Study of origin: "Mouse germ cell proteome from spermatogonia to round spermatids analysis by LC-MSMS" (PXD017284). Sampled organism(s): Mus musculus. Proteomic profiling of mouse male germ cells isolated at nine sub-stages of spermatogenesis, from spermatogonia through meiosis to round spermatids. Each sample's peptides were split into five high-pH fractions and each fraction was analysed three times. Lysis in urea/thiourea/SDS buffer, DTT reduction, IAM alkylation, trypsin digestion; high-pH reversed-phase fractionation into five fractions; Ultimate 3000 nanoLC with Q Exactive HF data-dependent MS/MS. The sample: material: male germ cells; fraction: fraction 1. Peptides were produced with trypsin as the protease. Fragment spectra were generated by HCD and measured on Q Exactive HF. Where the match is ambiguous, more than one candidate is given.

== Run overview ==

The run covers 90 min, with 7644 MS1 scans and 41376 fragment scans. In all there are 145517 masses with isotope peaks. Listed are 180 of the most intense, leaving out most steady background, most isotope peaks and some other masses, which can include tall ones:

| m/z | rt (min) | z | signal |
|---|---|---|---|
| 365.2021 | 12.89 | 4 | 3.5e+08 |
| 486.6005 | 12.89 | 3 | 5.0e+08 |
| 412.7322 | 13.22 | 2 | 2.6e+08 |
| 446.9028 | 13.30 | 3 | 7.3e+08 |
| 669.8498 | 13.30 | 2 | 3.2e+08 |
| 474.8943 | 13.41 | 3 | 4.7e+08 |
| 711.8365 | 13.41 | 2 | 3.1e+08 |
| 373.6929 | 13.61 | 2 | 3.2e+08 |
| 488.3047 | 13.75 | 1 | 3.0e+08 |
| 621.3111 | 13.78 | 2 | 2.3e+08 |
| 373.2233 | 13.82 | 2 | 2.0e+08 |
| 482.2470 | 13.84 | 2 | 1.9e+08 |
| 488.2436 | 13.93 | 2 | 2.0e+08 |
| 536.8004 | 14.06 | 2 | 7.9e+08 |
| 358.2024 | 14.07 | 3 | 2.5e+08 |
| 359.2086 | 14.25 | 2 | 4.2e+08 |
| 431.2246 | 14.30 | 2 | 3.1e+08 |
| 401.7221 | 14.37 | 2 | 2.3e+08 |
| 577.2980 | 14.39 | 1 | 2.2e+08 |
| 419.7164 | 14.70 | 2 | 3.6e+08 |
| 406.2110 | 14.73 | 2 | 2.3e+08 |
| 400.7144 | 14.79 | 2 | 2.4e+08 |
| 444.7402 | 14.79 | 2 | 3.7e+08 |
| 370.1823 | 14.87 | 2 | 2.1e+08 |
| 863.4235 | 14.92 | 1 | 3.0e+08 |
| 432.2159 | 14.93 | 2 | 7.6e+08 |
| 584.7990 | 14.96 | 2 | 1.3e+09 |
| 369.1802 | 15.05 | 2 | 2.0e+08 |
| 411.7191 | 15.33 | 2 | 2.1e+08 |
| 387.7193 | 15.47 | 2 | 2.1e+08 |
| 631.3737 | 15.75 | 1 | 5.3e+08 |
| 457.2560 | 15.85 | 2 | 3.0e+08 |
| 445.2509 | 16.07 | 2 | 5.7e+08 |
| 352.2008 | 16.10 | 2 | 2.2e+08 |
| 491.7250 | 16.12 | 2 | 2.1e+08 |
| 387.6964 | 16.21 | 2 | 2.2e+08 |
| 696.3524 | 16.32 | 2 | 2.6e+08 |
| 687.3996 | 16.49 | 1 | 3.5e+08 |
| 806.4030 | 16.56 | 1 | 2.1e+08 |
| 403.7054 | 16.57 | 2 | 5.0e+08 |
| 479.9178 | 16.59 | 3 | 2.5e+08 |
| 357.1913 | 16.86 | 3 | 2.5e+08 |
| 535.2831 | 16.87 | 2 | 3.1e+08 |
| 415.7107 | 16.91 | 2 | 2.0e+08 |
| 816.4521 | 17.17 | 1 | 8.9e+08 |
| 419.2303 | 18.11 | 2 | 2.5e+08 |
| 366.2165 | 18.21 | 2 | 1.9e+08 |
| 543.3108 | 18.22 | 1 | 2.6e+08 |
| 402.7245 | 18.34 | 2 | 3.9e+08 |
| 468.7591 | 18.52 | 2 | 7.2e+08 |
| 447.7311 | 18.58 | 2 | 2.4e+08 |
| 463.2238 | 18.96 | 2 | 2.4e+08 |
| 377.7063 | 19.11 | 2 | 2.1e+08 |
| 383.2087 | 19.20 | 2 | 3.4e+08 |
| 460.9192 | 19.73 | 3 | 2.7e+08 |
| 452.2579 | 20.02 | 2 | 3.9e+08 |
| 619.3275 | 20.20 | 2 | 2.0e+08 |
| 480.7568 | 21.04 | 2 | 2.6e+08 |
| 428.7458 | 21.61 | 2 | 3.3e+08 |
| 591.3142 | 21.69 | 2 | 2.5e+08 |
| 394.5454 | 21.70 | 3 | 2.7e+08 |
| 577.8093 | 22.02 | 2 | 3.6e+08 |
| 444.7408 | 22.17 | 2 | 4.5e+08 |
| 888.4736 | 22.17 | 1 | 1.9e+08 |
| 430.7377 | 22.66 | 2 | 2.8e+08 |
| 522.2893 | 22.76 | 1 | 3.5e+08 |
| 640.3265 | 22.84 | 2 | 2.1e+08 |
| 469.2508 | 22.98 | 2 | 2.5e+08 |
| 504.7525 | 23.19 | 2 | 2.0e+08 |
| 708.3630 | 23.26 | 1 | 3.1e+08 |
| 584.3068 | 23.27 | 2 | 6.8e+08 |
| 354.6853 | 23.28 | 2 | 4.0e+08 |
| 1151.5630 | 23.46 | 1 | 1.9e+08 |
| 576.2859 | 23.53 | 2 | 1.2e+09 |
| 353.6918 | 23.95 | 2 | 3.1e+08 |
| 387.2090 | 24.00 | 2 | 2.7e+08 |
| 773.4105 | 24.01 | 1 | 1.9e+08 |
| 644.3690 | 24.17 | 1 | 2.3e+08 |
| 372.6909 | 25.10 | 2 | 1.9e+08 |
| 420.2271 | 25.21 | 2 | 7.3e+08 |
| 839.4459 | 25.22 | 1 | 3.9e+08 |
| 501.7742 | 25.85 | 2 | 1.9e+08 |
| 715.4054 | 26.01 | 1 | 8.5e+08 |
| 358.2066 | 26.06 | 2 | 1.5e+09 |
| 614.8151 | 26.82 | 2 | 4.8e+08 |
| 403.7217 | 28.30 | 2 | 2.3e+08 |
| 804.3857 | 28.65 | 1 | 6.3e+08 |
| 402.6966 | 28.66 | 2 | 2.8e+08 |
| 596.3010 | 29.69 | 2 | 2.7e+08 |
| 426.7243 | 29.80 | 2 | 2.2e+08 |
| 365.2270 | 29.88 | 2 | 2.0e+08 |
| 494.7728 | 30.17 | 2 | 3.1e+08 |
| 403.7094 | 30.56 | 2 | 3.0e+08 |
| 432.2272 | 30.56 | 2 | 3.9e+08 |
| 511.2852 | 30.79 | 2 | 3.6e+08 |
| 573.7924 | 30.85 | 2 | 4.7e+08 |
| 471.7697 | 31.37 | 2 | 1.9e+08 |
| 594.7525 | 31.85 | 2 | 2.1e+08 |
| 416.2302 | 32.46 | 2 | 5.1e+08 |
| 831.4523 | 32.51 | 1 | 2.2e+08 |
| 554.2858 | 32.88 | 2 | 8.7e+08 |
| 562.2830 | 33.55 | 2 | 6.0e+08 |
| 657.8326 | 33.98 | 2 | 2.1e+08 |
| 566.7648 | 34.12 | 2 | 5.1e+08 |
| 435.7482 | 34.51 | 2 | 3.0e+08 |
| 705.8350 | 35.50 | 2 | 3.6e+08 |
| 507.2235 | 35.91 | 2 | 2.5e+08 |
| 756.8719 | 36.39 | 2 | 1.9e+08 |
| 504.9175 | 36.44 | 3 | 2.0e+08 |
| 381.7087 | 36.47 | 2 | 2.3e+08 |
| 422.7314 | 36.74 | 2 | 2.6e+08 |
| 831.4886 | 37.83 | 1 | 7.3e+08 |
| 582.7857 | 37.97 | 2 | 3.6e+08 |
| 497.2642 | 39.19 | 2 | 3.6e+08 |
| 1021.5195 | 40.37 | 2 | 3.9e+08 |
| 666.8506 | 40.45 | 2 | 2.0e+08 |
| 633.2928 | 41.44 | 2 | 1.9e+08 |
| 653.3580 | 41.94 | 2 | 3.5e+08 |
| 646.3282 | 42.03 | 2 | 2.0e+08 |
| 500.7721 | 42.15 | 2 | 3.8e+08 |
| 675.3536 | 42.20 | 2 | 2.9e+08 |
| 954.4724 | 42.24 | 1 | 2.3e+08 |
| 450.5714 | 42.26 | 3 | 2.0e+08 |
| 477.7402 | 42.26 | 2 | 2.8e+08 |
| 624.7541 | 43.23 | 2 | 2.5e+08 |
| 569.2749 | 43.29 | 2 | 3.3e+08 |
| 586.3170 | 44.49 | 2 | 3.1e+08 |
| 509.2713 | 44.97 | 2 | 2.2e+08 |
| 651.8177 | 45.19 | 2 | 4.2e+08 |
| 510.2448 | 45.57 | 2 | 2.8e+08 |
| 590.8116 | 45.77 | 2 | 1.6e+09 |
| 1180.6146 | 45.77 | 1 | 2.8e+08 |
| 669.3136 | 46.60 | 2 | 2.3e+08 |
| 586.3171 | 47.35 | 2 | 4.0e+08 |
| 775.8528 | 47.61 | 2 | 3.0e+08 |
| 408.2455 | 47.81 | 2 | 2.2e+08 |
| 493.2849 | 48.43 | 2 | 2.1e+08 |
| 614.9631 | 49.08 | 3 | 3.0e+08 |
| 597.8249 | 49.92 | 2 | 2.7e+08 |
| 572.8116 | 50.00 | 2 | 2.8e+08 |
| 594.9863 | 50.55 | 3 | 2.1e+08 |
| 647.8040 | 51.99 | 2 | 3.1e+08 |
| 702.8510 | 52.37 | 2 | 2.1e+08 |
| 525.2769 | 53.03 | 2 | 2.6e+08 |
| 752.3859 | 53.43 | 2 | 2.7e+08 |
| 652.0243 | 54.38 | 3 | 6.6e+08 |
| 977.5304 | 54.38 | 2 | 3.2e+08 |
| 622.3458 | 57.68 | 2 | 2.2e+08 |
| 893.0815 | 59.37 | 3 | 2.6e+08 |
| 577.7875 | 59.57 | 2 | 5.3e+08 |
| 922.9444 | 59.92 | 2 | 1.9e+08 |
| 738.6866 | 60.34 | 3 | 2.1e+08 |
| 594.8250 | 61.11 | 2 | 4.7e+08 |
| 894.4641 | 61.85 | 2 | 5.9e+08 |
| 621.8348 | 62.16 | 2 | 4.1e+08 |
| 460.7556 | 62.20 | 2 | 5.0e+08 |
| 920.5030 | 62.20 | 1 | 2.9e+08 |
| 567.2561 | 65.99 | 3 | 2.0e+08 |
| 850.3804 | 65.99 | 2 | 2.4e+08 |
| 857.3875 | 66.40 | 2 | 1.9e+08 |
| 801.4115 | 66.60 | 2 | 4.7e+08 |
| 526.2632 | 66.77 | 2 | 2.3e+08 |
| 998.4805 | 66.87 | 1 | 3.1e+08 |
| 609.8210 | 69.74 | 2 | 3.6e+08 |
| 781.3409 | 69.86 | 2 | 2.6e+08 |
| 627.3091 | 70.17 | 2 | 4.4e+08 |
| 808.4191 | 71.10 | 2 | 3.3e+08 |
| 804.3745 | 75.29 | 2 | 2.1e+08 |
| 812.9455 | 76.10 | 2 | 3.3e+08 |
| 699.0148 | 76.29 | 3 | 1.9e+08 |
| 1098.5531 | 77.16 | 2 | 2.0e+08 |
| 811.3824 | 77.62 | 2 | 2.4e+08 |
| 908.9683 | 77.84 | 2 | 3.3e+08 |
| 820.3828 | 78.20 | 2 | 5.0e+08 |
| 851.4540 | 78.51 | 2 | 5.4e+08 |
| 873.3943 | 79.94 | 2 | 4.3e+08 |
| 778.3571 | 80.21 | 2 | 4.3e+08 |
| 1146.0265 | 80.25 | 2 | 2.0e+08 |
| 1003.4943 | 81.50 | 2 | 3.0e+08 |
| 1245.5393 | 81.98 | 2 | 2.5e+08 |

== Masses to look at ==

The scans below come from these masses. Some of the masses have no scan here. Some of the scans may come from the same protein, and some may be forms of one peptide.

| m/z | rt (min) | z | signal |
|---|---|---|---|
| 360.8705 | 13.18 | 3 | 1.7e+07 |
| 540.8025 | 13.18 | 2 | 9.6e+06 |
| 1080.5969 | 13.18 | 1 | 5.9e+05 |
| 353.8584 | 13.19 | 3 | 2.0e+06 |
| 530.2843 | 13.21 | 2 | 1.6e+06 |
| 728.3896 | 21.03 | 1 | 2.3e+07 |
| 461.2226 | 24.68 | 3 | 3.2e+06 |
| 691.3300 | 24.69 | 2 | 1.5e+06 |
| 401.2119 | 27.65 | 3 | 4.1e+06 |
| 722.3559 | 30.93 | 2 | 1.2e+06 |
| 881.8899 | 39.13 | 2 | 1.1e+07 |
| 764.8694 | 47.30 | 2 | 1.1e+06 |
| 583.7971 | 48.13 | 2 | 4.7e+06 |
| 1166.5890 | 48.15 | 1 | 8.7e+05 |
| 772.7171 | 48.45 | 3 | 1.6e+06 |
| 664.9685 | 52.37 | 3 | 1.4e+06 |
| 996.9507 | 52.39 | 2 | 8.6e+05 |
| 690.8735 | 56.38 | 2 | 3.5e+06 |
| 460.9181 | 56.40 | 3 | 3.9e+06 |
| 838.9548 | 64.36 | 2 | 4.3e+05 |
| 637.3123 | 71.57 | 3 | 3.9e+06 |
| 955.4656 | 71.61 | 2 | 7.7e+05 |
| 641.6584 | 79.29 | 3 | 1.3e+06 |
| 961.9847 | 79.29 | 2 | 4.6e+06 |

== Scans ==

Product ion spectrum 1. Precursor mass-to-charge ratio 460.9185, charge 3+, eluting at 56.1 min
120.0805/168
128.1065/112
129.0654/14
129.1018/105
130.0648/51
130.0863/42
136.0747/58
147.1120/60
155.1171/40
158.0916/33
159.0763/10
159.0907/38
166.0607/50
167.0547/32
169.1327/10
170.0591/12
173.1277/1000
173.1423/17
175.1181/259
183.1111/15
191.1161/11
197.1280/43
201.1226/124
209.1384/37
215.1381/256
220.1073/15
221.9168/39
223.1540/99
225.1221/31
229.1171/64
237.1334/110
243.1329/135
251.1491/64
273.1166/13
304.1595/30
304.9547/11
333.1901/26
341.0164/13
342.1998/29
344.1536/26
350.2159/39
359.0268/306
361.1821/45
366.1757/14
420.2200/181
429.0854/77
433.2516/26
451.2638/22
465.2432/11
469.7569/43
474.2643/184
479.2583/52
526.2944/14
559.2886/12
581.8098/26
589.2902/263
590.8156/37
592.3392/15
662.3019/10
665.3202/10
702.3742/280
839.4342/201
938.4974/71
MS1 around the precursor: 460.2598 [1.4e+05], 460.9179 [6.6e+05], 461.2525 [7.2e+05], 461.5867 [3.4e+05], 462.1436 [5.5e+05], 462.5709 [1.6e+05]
First choice: TVEIVHIDIADR
Confidence: 0.99
Lower-ranked matches: none
Fragment assignments:
158.0916,y1-17
173.1277,a2
175.1181,y1
183.1111,b2-18
201.1226,b2
209.1384,internal-VH-28
215.1381,internal-EI-28
223.1540,internal-HI-28
225.1221,internal-EI-18
229.1171,internal-VE
237.1334,internal-VH
243.1329,internal-EI
251.1491,internal-HI
273.1166,y2-17
342.1998,internal-VEI
344.1536,y3-17
350.2159,internal-IVH
361.1821,y3
366.1757,internal-HID
420.2200,y7^2
465.2432,internal-VHID
469.7569,y8^2
474.2643,y4
479.2583,internal-EIVH
526.2944,y9^2
581.8098,y10-18^2
589.2902,y5
590.8156,y10^2
702.3742,y6
839.4342,y7
938.4974,y8

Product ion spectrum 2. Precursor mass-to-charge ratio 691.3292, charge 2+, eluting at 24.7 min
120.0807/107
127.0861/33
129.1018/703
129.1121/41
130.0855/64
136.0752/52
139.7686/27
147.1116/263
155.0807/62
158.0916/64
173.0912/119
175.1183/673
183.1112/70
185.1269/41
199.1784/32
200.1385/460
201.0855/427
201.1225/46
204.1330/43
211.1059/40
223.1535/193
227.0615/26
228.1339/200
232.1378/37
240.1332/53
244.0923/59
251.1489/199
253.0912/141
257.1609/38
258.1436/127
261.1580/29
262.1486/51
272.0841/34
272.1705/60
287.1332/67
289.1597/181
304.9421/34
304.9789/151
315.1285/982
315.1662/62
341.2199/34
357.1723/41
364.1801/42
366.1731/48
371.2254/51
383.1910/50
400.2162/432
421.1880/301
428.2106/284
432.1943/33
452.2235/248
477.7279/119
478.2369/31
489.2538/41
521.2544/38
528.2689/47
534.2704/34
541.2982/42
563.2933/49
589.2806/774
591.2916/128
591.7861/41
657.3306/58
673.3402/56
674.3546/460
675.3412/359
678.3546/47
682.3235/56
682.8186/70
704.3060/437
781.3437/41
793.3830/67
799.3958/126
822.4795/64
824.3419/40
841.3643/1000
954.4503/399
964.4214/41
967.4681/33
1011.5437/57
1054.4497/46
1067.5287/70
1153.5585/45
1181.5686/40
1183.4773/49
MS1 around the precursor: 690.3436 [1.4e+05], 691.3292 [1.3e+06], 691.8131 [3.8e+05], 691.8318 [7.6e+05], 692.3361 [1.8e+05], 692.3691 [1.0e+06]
First choice: AENLLHDHYGGR
Confidence: 0.99
Lower-ranked matches: none
Fragment assignments:
129.1121,Imm-R
136.0752,Imm-Y
158.0916,y1-17
173.0912,a2
175.1183,y1
200.1385,internal-NL-28
201.0855,b2
223.1535,internal-LH-28
228.1339,internal-NL
232.1378,y2
244.0923,internal-EN
251.1489,internal-LH
253.0912,internal-HD
287.1332,a3
289.1597,y3
315.1285,b3
357.1723,internal-ENL
366.1731,internal-LHD
400.2162,a4
421.1880,y7^2
428.2106,b4
452.2235,y4
477.7279,y8^2
534.2704,y9^2
541.2982,b5
589.2806,y5
591.2916,y10^2
678.3546,b6
682.3235,p-18^2
682.8186,p-17^2
704.3060,y6
793.3830,b7
824.3419,y7-17
841.3643,y7
954.4503,y8
1067.5287,y9
1181.5686,y10

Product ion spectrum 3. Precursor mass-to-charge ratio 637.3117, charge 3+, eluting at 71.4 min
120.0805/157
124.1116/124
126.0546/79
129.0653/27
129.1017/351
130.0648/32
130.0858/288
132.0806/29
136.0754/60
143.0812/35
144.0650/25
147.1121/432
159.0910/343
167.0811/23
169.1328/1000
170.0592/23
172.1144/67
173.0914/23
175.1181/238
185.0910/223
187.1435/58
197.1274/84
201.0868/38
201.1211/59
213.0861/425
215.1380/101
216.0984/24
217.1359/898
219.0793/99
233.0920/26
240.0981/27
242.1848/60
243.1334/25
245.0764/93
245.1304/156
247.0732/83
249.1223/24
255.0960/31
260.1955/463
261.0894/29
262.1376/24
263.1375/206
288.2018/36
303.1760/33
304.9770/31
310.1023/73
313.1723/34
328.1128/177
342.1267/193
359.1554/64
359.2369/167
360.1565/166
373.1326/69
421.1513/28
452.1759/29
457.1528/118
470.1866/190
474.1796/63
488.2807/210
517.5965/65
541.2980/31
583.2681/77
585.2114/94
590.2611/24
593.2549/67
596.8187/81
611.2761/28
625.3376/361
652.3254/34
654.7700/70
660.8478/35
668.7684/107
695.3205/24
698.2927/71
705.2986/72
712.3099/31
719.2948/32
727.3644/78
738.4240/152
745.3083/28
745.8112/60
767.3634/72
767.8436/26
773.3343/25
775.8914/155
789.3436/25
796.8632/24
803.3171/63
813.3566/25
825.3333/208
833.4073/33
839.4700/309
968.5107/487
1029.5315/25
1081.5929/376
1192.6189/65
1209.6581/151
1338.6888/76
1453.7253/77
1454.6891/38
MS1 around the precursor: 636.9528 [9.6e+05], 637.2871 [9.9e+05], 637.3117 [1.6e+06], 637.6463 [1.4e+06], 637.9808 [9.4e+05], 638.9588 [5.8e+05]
First choice: IMDPDEQLETLHEALR
Confidence: 0.99
Lower-ranked matches: none
Fragment assignments:
175.1181,y1
217.1359,a2
245.1304,b2
288.2018,y2
313.1723,y5^2
328.1128,internal-DPD
342.1267,internal-PDE
359.2369,y3
360.1565,b3
373.1326,internal-DEQ
457.1528,internal-DPDE
470.1866,internal-PDEQ
488.2807,y4
517.5965,y13^3
541.2980,y9^2
583.2681,internal-PDEQL
596.8187,y10-17^2
625.3376,y5
660.8478,y11-18^2
712.3099,internal-PDEQLE
727.3644,y12^2
738.4240,y6
767.8436,b13-17^2
775.8914,y13^2
833.4073,y14^2
839.4700,y7
968.5107,y8
1081.5929,y9
1192.6189,y10-17
1209.6581,y10
1338.6888,y11
1453.7253,y12

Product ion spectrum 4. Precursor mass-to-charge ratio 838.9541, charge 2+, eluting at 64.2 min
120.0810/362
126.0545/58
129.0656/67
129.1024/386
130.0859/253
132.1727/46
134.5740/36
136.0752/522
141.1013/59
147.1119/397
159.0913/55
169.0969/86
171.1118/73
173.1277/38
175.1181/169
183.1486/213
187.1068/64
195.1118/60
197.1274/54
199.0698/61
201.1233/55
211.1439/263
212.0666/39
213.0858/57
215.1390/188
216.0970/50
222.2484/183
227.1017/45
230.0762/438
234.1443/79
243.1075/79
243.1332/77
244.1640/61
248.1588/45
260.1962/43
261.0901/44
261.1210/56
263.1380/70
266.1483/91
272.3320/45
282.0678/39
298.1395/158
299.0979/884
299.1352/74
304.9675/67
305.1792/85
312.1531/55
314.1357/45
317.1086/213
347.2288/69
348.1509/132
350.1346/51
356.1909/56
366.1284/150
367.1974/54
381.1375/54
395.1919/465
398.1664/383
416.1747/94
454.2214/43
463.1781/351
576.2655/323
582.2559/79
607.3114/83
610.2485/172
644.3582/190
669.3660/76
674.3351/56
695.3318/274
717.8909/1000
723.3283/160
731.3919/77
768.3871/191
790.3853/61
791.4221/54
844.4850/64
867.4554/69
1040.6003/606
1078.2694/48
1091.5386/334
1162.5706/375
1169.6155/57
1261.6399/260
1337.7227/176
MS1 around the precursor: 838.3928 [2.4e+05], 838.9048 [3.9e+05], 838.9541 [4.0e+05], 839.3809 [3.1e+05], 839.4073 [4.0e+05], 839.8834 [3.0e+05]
First choice: ELPPAEPVLSPLEGTK
Confidence: 0.99
Lower-ranked matches: none
Fragment assignments:
129.1024,y1-18
130.0859,y1-17
147.1119,y1
215.1390,a2
243.1332,b2
248.1588,y2
266.1483,internal-PPA
298.1395,internal-PAE
305.1792,y3
395.1919,internal-PPAE
644.3582,y6
669.3660,y13^2
717.8909,y14^2
731.3919,y7
1040.6003,y10
1337.7227,y13
Probable second peptide in the scan: NDSVVAGGGAIEMELSK, charge 2, m/z 838.91; its peaks: b2 230.0762, y2 234.1443, b3 317.1086, y3 347.2288, b4 416.1747, y5 607.3114, y11 1091.5386, y12 1162.5706, y13 1261.6399

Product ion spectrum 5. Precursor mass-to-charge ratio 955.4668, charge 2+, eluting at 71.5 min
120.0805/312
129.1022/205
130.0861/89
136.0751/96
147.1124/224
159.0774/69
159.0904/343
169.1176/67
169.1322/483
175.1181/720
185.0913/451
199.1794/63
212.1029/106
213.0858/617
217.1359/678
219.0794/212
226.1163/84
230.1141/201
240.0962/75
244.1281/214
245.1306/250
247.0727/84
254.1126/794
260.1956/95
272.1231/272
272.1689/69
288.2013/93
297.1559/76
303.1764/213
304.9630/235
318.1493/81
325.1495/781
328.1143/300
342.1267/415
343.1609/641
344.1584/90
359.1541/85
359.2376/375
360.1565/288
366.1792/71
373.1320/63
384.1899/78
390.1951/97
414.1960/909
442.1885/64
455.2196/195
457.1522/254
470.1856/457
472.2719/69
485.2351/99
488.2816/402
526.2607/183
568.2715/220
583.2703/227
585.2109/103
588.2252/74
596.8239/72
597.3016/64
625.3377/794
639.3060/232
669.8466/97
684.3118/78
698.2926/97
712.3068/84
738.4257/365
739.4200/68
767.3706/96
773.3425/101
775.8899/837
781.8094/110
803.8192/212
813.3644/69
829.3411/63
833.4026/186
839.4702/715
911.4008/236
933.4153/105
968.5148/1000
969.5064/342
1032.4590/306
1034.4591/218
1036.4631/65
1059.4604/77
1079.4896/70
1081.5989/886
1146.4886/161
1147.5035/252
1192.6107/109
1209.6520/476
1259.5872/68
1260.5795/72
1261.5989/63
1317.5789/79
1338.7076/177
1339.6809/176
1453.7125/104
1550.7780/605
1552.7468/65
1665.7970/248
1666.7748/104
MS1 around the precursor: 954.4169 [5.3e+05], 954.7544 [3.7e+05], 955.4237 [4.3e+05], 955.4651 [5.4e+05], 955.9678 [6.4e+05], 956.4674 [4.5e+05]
Same neutral mass as scan 3, at another charge and at about the same time. The peaks in common include scan 3's y7, y8, y9, y10, y11, y12, y13^2 and y14^2.
First choice: IMDPDEQLETLHEALR
Confidence: 0.99
Lower-ranked matches: none
Fragment assignments:
175.1181,y1
217.1359,a2
245.1306,b2
288.2013,y2
328.1143,internal-DPD
342.1267,internal-PDE
359.2376,y3
360.1565,b3
373.1320,internal-DEQ
457.1522,internal-DPDE
470.1856,internal-PDEQ
488.2816,y4
583.2703,internal-PDEQL
596.8239,y10-17^2
625.3377,y5
669.8466,y11^2
712.3068,internal-PDEQLE
738.4257,y6
767.3706,y13-17^2
775.8899,y13^2
829.3411,b7
833.4026,y14^2
839.4702,y7
968.5148,y8
1081.5989,y9
1209.6520,y10
1338.7076,y11
1453.7125,y12
1550.7780,y13
1665.7970,y14

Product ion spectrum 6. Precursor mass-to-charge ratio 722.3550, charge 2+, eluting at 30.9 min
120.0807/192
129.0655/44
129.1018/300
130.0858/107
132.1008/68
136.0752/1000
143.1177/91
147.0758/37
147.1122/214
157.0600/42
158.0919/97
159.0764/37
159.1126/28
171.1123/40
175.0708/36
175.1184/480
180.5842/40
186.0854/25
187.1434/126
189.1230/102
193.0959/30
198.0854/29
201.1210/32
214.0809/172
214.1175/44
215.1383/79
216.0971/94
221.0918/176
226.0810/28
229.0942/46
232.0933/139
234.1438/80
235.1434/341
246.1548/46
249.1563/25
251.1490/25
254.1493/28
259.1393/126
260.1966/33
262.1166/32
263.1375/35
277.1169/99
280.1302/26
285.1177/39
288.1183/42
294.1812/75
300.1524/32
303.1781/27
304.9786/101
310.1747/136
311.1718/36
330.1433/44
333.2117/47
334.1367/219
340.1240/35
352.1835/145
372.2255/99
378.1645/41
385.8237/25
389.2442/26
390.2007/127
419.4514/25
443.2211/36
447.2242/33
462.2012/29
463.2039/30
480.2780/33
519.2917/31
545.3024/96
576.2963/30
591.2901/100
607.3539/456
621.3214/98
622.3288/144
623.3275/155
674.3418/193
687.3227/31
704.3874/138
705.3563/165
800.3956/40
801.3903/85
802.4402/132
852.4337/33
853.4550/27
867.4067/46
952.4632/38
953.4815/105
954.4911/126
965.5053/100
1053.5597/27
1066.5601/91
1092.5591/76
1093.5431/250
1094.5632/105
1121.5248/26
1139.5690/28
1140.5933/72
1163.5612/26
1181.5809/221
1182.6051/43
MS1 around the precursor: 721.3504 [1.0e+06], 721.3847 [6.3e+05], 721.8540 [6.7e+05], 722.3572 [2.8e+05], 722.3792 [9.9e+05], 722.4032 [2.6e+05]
First choice: YVDTYKEELQR
Confidence: 0.99
Lower-ranked matches: none
Fragment assignments:
136.0752,Imm-Y
158.0919,y1-17
175.1184,y1
235.1434,a2
263.1375,b2
303.1781,y2
378.1645,b3
545.3024,y4
591.2901,y9^2
674.3418,y5
802.4402,y6
965.5053,y7
1066.5601,y8
1163.5612,y9-18
1181.5809,y9

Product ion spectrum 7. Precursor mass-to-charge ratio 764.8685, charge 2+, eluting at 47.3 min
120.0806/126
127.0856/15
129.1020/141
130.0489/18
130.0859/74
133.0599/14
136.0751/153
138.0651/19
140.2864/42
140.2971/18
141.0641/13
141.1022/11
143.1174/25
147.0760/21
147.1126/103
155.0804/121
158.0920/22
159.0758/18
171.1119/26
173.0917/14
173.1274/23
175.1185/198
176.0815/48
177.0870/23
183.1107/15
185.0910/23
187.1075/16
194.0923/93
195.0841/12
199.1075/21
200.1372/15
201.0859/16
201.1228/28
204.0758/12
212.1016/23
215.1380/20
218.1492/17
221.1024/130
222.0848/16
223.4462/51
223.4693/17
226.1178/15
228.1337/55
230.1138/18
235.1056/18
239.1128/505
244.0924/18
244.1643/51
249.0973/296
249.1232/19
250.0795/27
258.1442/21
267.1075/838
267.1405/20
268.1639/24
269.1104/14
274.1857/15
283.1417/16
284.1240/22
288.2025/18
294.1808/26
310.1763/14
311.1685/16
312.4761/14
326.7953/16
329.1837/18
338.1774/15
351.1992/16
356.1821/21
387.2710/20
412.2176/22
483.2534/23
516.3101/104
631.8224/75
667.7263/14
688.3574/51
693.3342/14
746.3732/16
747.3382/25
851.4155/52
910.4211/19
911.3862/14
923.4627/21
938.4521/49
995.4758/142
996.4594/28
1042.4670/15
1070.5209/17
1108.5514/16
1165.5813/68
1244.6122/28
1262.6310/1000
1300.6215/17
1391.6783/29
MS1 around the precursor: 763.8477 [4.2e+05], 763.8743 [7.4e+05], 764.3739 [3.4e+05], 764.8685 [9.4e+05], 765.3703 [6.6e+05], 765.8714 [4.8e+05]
First choice: HEPGLGSYGDELVR
Confidence: 0.99
Lower-ranked matches: none
Fragment assignments:
127.0856,internal-PG-28
136.0751,Imm-Y
143.1174,internal-GL-28
155.0804,internal-PG
158.0920,y1-17
171.1119,internal-GL
175.1185,y1
228.1337,internal-GLG
239.1128,a2
249.0973,b2-18
258.1442,internal-LGS
267.1075,b2
268.1639,internal-PGL
274.1857,y2
284.1240,internal-EPG
387.2710,y3
412.2176,internal-PGLGS
516.3101,y4
631.8224,y12^2
688.3574,y6
851.4155,y7
938.4521,y8
995.4758,y9
1108.5514,y10
1165.5813,y11
1244.6122,y12-18
1262.6310,y12
1391.6783,y13

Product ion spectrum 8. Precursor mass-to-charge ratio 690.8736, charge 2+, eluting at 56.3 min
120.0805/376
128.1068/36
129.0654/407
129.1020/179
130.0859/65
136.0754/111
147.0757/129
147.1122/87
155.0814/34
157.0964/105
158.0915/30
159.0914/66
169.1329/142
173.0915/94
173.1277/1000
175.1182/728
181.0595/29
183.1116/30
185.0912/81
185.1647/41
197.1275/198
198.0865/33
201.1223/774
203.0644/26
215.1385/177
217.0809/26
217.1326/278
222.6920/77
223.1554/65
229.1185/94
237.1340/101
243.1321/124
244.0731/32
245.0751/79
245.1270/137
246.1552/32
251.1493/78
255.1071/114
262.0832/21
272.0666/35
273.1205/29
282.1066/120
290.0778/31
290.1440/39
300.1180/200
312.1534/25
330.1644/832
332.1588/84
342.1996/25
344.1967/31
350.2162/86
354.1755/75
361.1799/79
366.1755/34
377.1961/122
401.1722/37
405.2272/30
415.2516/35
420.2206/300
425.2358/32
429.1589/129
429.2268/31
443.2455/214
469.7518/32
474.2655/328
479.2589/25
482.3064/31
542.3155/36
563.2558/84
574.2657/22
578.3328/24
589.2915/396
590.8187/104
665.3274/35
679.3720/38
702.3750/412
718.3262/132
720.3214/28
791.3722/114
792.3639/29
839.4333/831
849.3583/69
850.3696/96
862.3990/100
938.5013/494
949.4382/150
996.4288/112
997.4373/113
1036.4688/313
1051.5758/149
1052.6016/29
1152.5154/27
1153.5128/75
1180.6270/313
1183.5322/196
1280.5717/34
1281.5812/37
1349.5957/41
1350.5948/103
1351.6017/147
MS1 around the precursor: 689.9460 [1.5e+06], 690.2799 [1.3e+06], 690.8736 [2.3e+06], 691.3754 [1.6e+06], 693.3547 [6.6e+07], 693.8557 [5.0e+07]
Same neutral mass as scan 1, at another charge and at about the same time. Recurring here: scan 1's y4, y5, y6, y7, y7^2, y8, y8^2 and y10^2.
First choice: TVEIVHIDIADR
Confidence: 0.99
Lower-ranked matches: none
Fragment assignments:
158.0915,y1-17
173.1277,a2
175.1182,y1
183.1116,b2-18
201.1223,b2
215.1385,internal-EI-28
223.1554,internal-HI-28
229.1185,internal-VE
237.1340,internal-VH
243.1321,internal-EI
251.1493,internal-HI
273.1205,y2-17
290.1440,y2
312.1534,b3-18
330.1644,b3
342.1996,internal-VEI
350.2162,internal-IVH
361.1799,y3
366.1755,internal-HID
415.2516,a4
420.2206,y7^2
425.2358,b4-18
443.2455,b4
469.7518,y8^2
474.2655,y4
479.2589,internal-EIVH
542.3155,b5
589.2915,y5
590.8187,y10^2
679.3720,b6
702.3750,y6
839.4333,y7
938.5013,y8
1051.5758,y9
1180.6270,y10

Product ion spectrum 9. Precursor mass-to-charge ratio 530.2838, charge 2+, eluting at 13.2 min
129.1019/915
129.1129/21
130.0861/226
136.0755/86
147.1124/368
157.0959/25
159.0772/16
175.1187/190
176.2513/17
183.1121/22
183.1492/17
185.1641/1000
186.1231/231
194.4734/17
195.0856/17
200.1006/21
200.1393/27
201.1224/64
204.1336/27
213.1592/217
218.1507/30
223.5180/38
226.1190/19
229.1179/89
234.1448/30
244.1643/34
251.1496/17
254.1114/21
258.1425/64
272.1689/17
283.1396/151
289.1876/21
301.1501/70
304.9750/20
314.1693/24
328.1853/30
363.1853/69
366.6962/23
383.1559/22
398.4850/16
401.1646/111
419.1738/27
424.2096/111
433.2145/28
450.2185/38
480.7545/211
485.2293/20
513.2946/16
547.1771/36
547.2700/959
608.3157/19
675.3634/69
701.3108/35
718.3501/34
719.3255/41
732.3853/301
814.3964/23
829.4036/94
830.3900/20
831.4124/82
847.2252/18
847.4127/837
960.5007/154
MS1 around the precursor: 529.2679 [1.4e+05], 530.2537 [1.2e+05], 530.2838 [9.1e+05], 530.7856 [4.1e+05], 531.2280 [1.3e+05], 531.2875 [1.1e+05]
First choice: VLDGKPSSEK
Confidence: 0.99
Lower-ranked matches: none
Fragment assignments:
129.1019,y1-18
130.0861,y1-17
147.1124,y1
185.1641,a2
186.1231,internal-GK
201.1224,internal-LD-28
213.1592,b2
229.1179,internal-LD
258.1425,y2-18
301.1501,internal-DGK
328.1853,b3
363.1853,y3
366.6962,y7^2
401.1646,internal-PSSE
424.2096,y8^2
450.2185,y4
480.7545,y9^2
547.2700,y5
675.3634,y6
732.3853,y7
829.4036,y8-18
830.3900,y8-17
847.4127,y8
960.5007,y9

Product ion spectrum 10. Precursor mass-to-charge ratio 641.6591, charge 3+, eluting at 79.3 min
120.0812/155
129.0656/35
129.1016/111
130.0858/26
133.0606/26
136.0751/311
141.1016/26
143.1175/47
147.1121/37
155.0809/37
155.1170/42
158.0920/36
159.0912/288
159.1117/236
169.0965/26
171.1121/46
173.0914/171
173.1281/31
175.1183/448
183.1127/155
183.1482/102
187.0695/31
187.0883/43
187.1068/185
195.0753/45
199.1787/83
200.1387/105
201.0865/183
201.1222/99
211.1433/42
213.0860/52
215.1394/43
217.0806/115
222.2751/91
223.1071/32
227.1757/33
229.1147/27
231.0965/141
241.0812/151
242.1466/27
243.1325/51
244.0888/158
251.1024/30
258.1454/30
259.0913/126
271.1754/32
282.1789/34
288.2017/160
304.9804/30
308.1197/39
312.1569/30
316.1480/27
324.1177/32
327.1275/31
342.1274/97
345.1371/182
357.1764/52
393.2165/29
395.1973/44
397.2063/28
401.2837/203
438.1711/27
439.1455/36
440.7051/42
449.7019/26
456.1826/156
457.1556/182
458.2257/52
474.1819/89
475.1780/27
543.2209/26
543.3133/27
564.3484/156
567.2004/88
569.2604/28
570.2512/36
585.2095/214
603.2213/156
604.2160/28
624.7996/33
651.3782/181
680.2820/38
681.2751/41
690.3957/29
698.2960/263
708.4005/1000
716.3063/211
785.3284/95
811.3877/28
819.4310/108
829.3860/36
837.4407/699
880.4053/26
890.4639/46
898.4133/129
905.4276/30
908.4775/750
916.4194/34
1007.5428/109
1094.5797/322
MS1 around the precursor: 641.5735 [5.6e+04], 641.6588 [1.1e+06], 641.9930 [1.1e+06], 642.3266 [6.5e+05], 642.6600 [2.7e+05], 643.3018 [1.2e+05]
First choice: EETDQLLSVAEGSYLIR
Confidence: 0.99
Lower-ranked matches: none
Fragment assignments:
136.0751,Imm-Y
143.1175,internal-VA-28
158.0920,y1-17
159.1117,internal-SV-28
169.0965,internal-SV-18
171.1121,internal-VA
173.0914,internal-AE-28
173.1281,internal-LS-28
175.1183,y1
183.1127,internal-LS-18
187.0695,internal-EG
187.1068,internal-SV
199.1787,internal-LL-28
201.0865,internal-AE
201.1222,internal-LS
217.0806,internal-TD
223.1071,internal-SY-28
227.1757,internal-LL
231.0965,a2
241.0812,b2-18
242.1466,internal-QL
244.0888,internal-DQ
251.1024,internal-SY
258.1454,internal-SVA
259.0913,b2
271.1754,y2-17
288.2017,y2
308.1197,internal-GSY
327.1275,internal-TDQ-18
342.1274,b3-18
345.1371,internal-TDQ
357.1764,internal-DQL
401.2837,y3
457.1556,b4-18
474.1819,internal-ETDQ
564.3484,y4
585.2095,b5-18
603.2213,b5
651.3782,y5
690.3957,y6-18
698.2960,b6-18
708.4005,y6
716.3063,b6
811.3877,b7-18
819.4310,y7-18
829.3860,b7
837.4407,y7
890.4639,y8-18
898.4133,b8-18
908.4775,y8
916.4194,b8
1007.5428,y9
1094.5797,y10

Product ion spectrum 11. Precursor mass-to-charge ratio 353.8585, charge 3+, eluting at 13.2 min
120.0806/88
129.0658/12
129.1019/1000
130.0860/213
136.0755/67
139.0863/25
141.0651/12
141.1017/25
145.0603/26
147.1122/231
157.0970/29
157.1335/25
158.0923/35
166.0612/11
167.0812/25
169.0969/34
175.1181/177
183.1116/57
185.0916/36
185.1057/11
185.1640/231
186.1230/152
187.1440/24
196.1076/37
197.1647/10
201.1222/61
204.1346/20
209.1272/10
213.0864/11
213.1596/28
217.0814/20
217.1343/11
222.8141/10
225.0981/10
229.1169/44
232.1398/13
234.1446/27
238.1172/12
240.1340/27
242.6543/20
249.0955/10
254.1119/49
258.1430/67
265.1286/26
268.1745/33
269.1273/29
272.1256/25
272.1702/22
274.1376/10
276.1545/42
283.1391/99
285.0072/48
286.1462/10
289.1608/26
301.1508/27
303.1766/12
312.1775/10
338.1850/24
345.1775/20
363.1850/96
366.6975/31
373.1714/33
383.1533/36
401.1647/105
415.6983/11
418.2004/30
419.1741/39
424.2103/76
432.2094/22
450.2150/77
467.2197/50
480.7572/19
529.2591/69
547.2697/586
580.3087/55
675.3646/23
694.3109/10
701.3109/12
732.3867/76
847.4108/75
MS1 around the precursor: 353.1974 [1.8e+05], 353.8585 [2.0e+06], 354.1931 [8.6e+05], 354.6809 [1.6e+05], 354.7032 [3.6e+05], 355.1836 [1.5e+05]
The same neutral mass as scan 9, at another charge and at about the same time. Recurring here: scan 9's y4, y5, y6, y7, y7^2, y8, y8^2 and y9^2.
First choice: VLDGKPSSEK
Confidence: 0.99
Lower-ranked matches: none
Fragment assignments:
129.1019,y1-18
130.0860,y1-17
147.1122,y1
157.0970,internal-PS-28
167.0812,internal-PS-18
185.0916,internal-PS
185.1640,a2
186.1230,internal-GK
201.1222,internal-LD-28
213.1596,b2
217.0814,internal-SE
229.1169,internal-LD
254.1119,internal-PSS-18
258.1430,y2-18
272.1256,internal-PSS
274.1376,y5^2
276.1545,y2
301.1508,internal-DGK
338.1850,y6^2
345.1775,y3-18
363.1850,y3
366.6975,y7^2
401.1647,internal-PSSE
415.6983,y8-17^2
424.2103,y8^2
432.2094,y4-18
450.2150,y4
480.7572,y9^2
529.2591,y5-18
547.2697,y5
675.3646,y6
732.3867,y7
847.4108,y8

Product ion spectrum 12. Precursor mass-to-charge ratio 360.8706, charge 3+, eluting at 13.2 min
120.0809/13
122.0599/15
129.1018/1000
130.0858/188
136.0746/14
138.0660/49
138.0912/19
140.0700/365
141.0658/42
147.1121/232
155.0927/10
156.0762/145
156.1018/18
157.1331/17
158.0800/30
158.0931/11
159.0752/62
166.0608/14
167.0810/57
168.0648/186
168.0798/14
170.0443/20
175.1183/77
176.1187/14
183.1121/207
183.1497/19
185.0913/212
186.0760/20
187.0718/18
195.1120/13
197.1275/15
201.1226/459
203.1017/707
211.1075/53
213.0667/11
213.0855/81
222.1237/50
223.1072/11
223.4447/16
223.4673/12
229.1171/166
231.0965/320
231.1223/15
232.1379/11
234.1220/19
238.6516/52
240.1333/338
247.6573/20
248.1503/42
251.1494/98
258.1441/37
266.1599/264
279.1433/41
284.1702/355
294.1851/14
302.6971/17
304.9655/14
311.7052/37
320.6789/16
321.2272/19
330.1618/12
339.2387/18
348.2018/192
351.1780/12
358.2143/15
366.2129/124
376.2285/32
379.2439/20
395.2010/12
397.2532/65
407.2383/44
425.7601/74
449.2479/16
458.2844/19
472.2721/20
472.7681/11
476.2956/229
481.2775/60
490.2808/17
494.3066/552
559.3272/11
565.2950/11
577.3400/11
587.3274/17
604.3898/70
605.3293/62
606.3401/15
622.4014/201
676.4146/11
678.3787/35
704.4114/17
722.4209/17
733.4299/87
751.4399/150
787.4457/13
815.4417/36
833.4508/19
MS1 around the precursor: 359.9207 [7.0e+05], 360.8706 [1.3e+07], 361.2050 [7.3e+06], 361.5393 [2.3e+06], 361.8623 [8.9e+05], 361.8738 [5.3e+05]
First choice: TEVEKPLHK
Confidence: 0.99
Lower-ranked matches: none
Fragment assignments:
129.1018,y1-18
130.0858,y1-17
147.1121,y1
203.1017,a2
213.0855,b2-18
231.0965,b2
247.6573,y4^2
266.1599,y2-18
284.1702,y2
311.7052,y5^2
330.1618,b3
339.2387,internal-KPL
348.2018,internal-PLH
376.2285,y6^2
379.2439,y3-18
397.2532,y3
425.7601,y7^2
476.2956,y4-18
481.2775,y8-18^2
490.2808,y8^2
494.3066,y4
622.4014,y5
733.4299,y6-18
751.4399,y6

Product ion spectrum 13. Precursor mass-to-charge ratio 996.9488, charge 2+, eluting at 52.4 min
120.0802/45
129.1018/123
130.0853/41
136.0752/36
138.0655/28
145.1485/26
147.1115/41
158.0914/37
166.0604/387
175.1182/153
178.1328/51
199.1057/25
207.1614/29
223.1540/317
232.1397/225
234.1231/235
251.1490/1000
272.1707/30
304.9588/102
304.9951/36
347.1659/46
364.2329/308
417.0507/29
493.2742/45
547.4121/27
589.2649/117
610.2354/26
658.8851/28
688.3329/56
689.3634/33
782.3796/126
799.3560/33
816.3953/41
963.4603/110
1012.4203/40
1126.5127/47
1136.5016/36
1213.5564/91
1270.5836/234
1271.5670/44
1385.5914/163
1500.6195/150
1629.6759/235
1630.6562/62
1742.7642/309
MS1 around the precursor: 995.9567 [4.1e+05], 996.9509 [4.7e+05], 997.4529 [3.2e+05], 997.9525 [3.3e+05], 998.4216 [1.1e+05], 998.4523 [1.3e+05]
First choice: IHIEDDGSYFQVNQDGR
Confidence: 0.99
Lower-ranked matches: none
Fragment assignments:
120.0802,Imm-F
136.0752,Imm-Y
158.0914,y1-17
175.1182,y1
223.1540,a2
232.1397,y2
251.1490,b2
347.1659,y3
364.2329,b3
493.2742,b4
589.2649,y5
688.3329,y6
799.3560,y7-17
816.3953,y7
963.4603,y8
1012.4203,b9-18
1126.5127,y9
1213.5564,y10
1270.5836,y11
1385.5914,y12
1500.6195,y13
1629.6759,y14
1742.7642,y15

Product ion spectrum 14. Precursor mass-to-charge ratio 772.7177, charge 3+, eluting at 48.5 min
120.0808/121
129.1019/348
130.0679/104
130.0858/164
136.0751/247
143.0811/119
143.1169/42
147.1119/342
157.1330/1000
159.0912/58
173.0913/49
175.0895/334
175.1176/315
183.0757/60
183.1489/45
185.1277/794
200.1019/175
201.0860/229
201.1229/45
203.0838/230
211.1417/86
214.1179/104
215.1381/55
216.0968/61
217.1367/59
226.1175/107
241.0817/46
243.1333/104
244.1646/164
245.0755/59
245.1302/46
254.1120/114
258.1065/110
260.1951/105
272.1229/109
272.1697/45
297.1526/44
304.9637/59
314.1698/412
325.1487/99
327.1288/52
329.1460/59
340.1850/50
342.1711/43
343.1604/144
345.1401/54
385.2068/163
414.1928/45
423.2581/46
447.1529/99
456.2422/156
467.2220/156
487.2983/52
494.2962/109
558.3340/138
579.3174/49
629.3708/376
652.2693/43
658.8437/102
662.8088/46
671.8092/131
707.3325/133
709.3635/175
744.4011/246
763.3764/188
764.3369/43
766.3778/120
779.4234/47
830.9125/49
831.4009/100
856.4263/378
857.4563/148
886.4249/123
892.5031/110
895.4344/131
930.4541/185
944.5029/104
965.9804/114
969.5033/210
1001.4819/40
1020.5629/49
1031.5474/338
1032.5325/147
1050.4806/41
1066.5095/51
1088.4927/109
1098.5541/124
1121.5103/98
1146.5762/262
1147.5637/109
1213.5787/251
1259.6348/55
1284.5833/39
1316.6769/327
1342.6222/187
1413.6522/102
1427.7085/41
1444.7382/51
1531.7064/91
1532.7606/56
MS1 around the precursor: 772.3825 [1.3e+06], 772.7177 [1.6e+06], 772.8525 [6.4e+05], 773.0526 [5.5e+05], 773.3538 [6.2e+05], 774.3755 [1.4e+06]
First choice: ALEAAAQESQGLDSSLDAASRPK picked at isotope +1
Confidence: 0.99
Lower-ranked matches: none
Fragment assignments:
129.1019,y1-18
130.0858,y1-17
143.0811,internal-AA
147.1119,y1
157.1330,a2
173.0913,internal-EA-28
183.0757,internal-EA-18
185.1277,b2
200.1019,internal-AQ
201.0860,internal-EA
201.1229,internal-SL
214.1179,internal-AAA
215.1381,internal-LE-28
216.0968,internal-SQ
243.1333,internal-LE
244.1646,y2
254.1120,internal-EAA-18
258.1065,internal-QE
272.1229,internal-EAA
314.1698,b3
327.1288,internal-QES-18
329.1460,internal-AQE
343.1604,internal-EAAA
345.1401,internal-QES
385.2068,b4
456.2422,b5
487.2983,y4
558.3340,y5
629.3708,y6
658.8437,y13^2
744.4011,y7
766.3778,y15^2
830.9125,y16^2
886.4249,y17-17^2
930.4541,y18^2
944.5029,y9
965.9804,y19^2
1001.4819,y20^2
1031.5474,y10
1146.5762,y11
1259.6348,y12
1284.5833,b13
1316.6769,y13
1427.7085,y14-17
1444.7382,y14

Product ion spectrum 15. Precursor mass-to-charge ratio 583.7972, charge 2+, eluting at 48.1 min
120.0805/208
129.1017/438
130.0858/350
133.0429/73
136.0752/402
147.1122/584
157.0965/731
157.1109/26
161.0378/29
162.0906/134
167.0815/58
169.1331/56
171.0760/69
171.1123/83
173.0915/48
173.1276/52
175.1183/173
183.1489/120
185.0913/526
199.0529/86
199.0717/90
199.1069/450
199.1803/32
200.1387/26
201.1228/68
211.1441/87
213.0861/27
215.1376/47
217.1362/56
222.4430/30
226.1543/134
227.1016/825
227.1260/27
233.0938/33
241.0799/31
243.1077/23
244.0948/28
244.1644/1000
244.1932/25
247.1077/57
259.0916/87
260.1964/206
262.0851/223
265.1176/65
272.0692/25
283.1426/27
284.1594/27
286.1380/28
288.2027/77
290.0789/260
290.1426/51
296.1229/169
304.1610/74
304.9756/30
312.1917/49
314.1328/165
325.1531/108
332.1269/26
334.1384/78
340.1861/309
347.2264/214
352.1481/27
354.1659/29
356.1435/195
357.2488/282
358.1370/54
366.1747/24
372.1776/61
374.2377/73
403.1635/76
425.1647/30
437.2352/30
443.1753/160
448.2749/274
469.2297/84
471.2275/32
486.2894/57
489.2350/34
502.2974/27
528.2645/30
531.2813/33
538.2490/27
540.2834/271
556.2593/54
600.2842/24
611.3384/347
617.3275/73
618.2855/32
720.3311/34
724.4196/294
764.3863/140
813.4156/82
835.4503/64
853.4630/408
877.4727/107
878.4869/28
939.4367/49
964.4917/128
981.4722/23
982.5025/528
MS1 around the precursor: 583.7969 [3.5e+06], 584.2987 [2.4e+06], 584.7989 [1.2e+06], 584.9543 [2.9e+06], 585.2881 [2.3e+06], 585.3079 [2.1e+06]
First choice: SPEELYTSLK
Confidence: 0.99
Lower-ranked matches: none
Fragment assignments:
129.1017,y1-18
130.0858,y1-17
136.0752,Imm-Y
147.1122,y1
157.0965,a2
167.0815,b2-18
173.1276,internal-SL-28
185.0913,b2
199.1069,internal-PE-28
201.1228,internal-SL
227.1016,internal-PE
241.0799,internal-EE-18
247.1077,internal-YT-18
259.0916,internal-EE
260.1964,y2
265.1176,internal-YT
286.1380,a3
296.1229,b3-18
314.1328,b3
334.1384,internal-YTS-18
347.2264,y3
352.1481,internal-YTS
354.1659,internal-EEL-18
356.1435,internal-PEE
372.1776,internal-EEL
425.1647,b4-18
443.1753,b4
448.2749,y4
469.2297,internal-PEEL
528.2645,a5
531.2813,y9-18^2
538.2490,b5-18
540.2834,y9^2
556.2593,b5
611.3384,y5
724.4196,y6
835.4503,y7-18
853.4630,y7
964.4917,y8-18
982.5025,y8

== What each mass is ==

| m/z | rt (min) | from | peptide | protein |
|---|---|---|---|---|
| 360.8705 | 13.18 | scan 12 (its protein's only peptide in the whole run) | TEVEKPLHK | a variant or close relative of Dxo (rests on one peptide) |
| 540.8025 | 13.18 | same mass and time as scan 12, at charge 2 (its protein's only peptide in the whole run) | TEVEKPLHK | a variant or close relative of Dxo (rests on one peptide) |
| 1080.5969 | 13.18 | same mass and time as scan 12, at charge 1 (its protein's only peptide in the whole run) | TEVEKPLHK | a variant or close relative of Dxo (rests on one peptide) |
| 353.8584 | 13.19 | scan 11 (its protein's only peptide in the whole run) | VLDGKPSSEK | Znf532 (rests on one peptide) |
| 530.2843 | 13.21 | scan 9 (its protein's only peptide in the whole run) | VLDGKPSSEK | Znf532 (rests on one peptide) |
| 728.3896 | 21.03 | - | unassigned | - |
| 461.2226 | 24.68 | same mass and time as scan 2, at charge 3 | AENLLHDHYGGR | Pofut2 |
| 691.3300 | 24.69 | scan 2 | AENLLHDHYGGR | Pofut2 |
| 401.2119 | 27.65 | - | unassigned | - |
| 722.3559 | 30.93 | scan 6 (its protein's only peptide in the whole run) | YVDTYKEELQR | Tor3a (rests on one peptide) |
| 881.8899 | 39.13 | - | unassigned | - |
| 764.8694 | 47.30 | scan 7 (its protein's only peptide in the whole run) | HEPGLGSYGDELVR | Hic1 (rests on one peptide) |
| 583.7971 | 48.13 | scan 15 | SPEELYTSLK | Trmt11 |
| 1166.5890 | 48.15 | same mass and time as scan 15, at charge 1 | SPEELYTSLK | Trmt11 |
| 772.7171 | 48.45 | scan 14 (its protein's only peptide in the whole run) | ALEAAAQESQGLDSSLDAASRPK picked at isotope +1 | Sp6 (rests on one peptide) |
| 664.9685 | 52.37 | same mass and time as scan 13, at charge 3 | IHIEDDGSYFQVNQDGR | Ciao3 |
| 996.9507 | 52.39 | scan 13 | IHIEDDGSYFQVNQDGR | Ciao3 |
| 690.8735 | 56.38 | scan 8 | TVEIVHIDIADR | Pitpnb |
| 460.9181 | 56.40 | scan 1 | TVEIVHIDIADR | Pitpnb |
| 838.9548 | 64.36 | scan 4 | ELPPAEPVLSPLEGTK | Poldip3 |
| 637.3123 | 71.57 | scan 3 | IMDPDEQLETLHEALR | Chn1 |
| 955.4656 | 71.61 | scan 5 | IMDPDEQLETLHEALR | Chn1 |
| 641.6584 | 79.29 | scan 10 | EETDQLLSVAEGSYLIR | Chn1 |
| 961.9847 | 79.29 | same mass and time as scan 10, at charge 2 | EETDQLLSVAEGSYLIR | Chn1 |

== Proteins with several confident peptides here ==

- Scans 3, 5 and 10: 2 peptides of N-chimaerin (Chn1, Q91V57). These scans cover residues 57-73 and 369-384 of its 459 residues.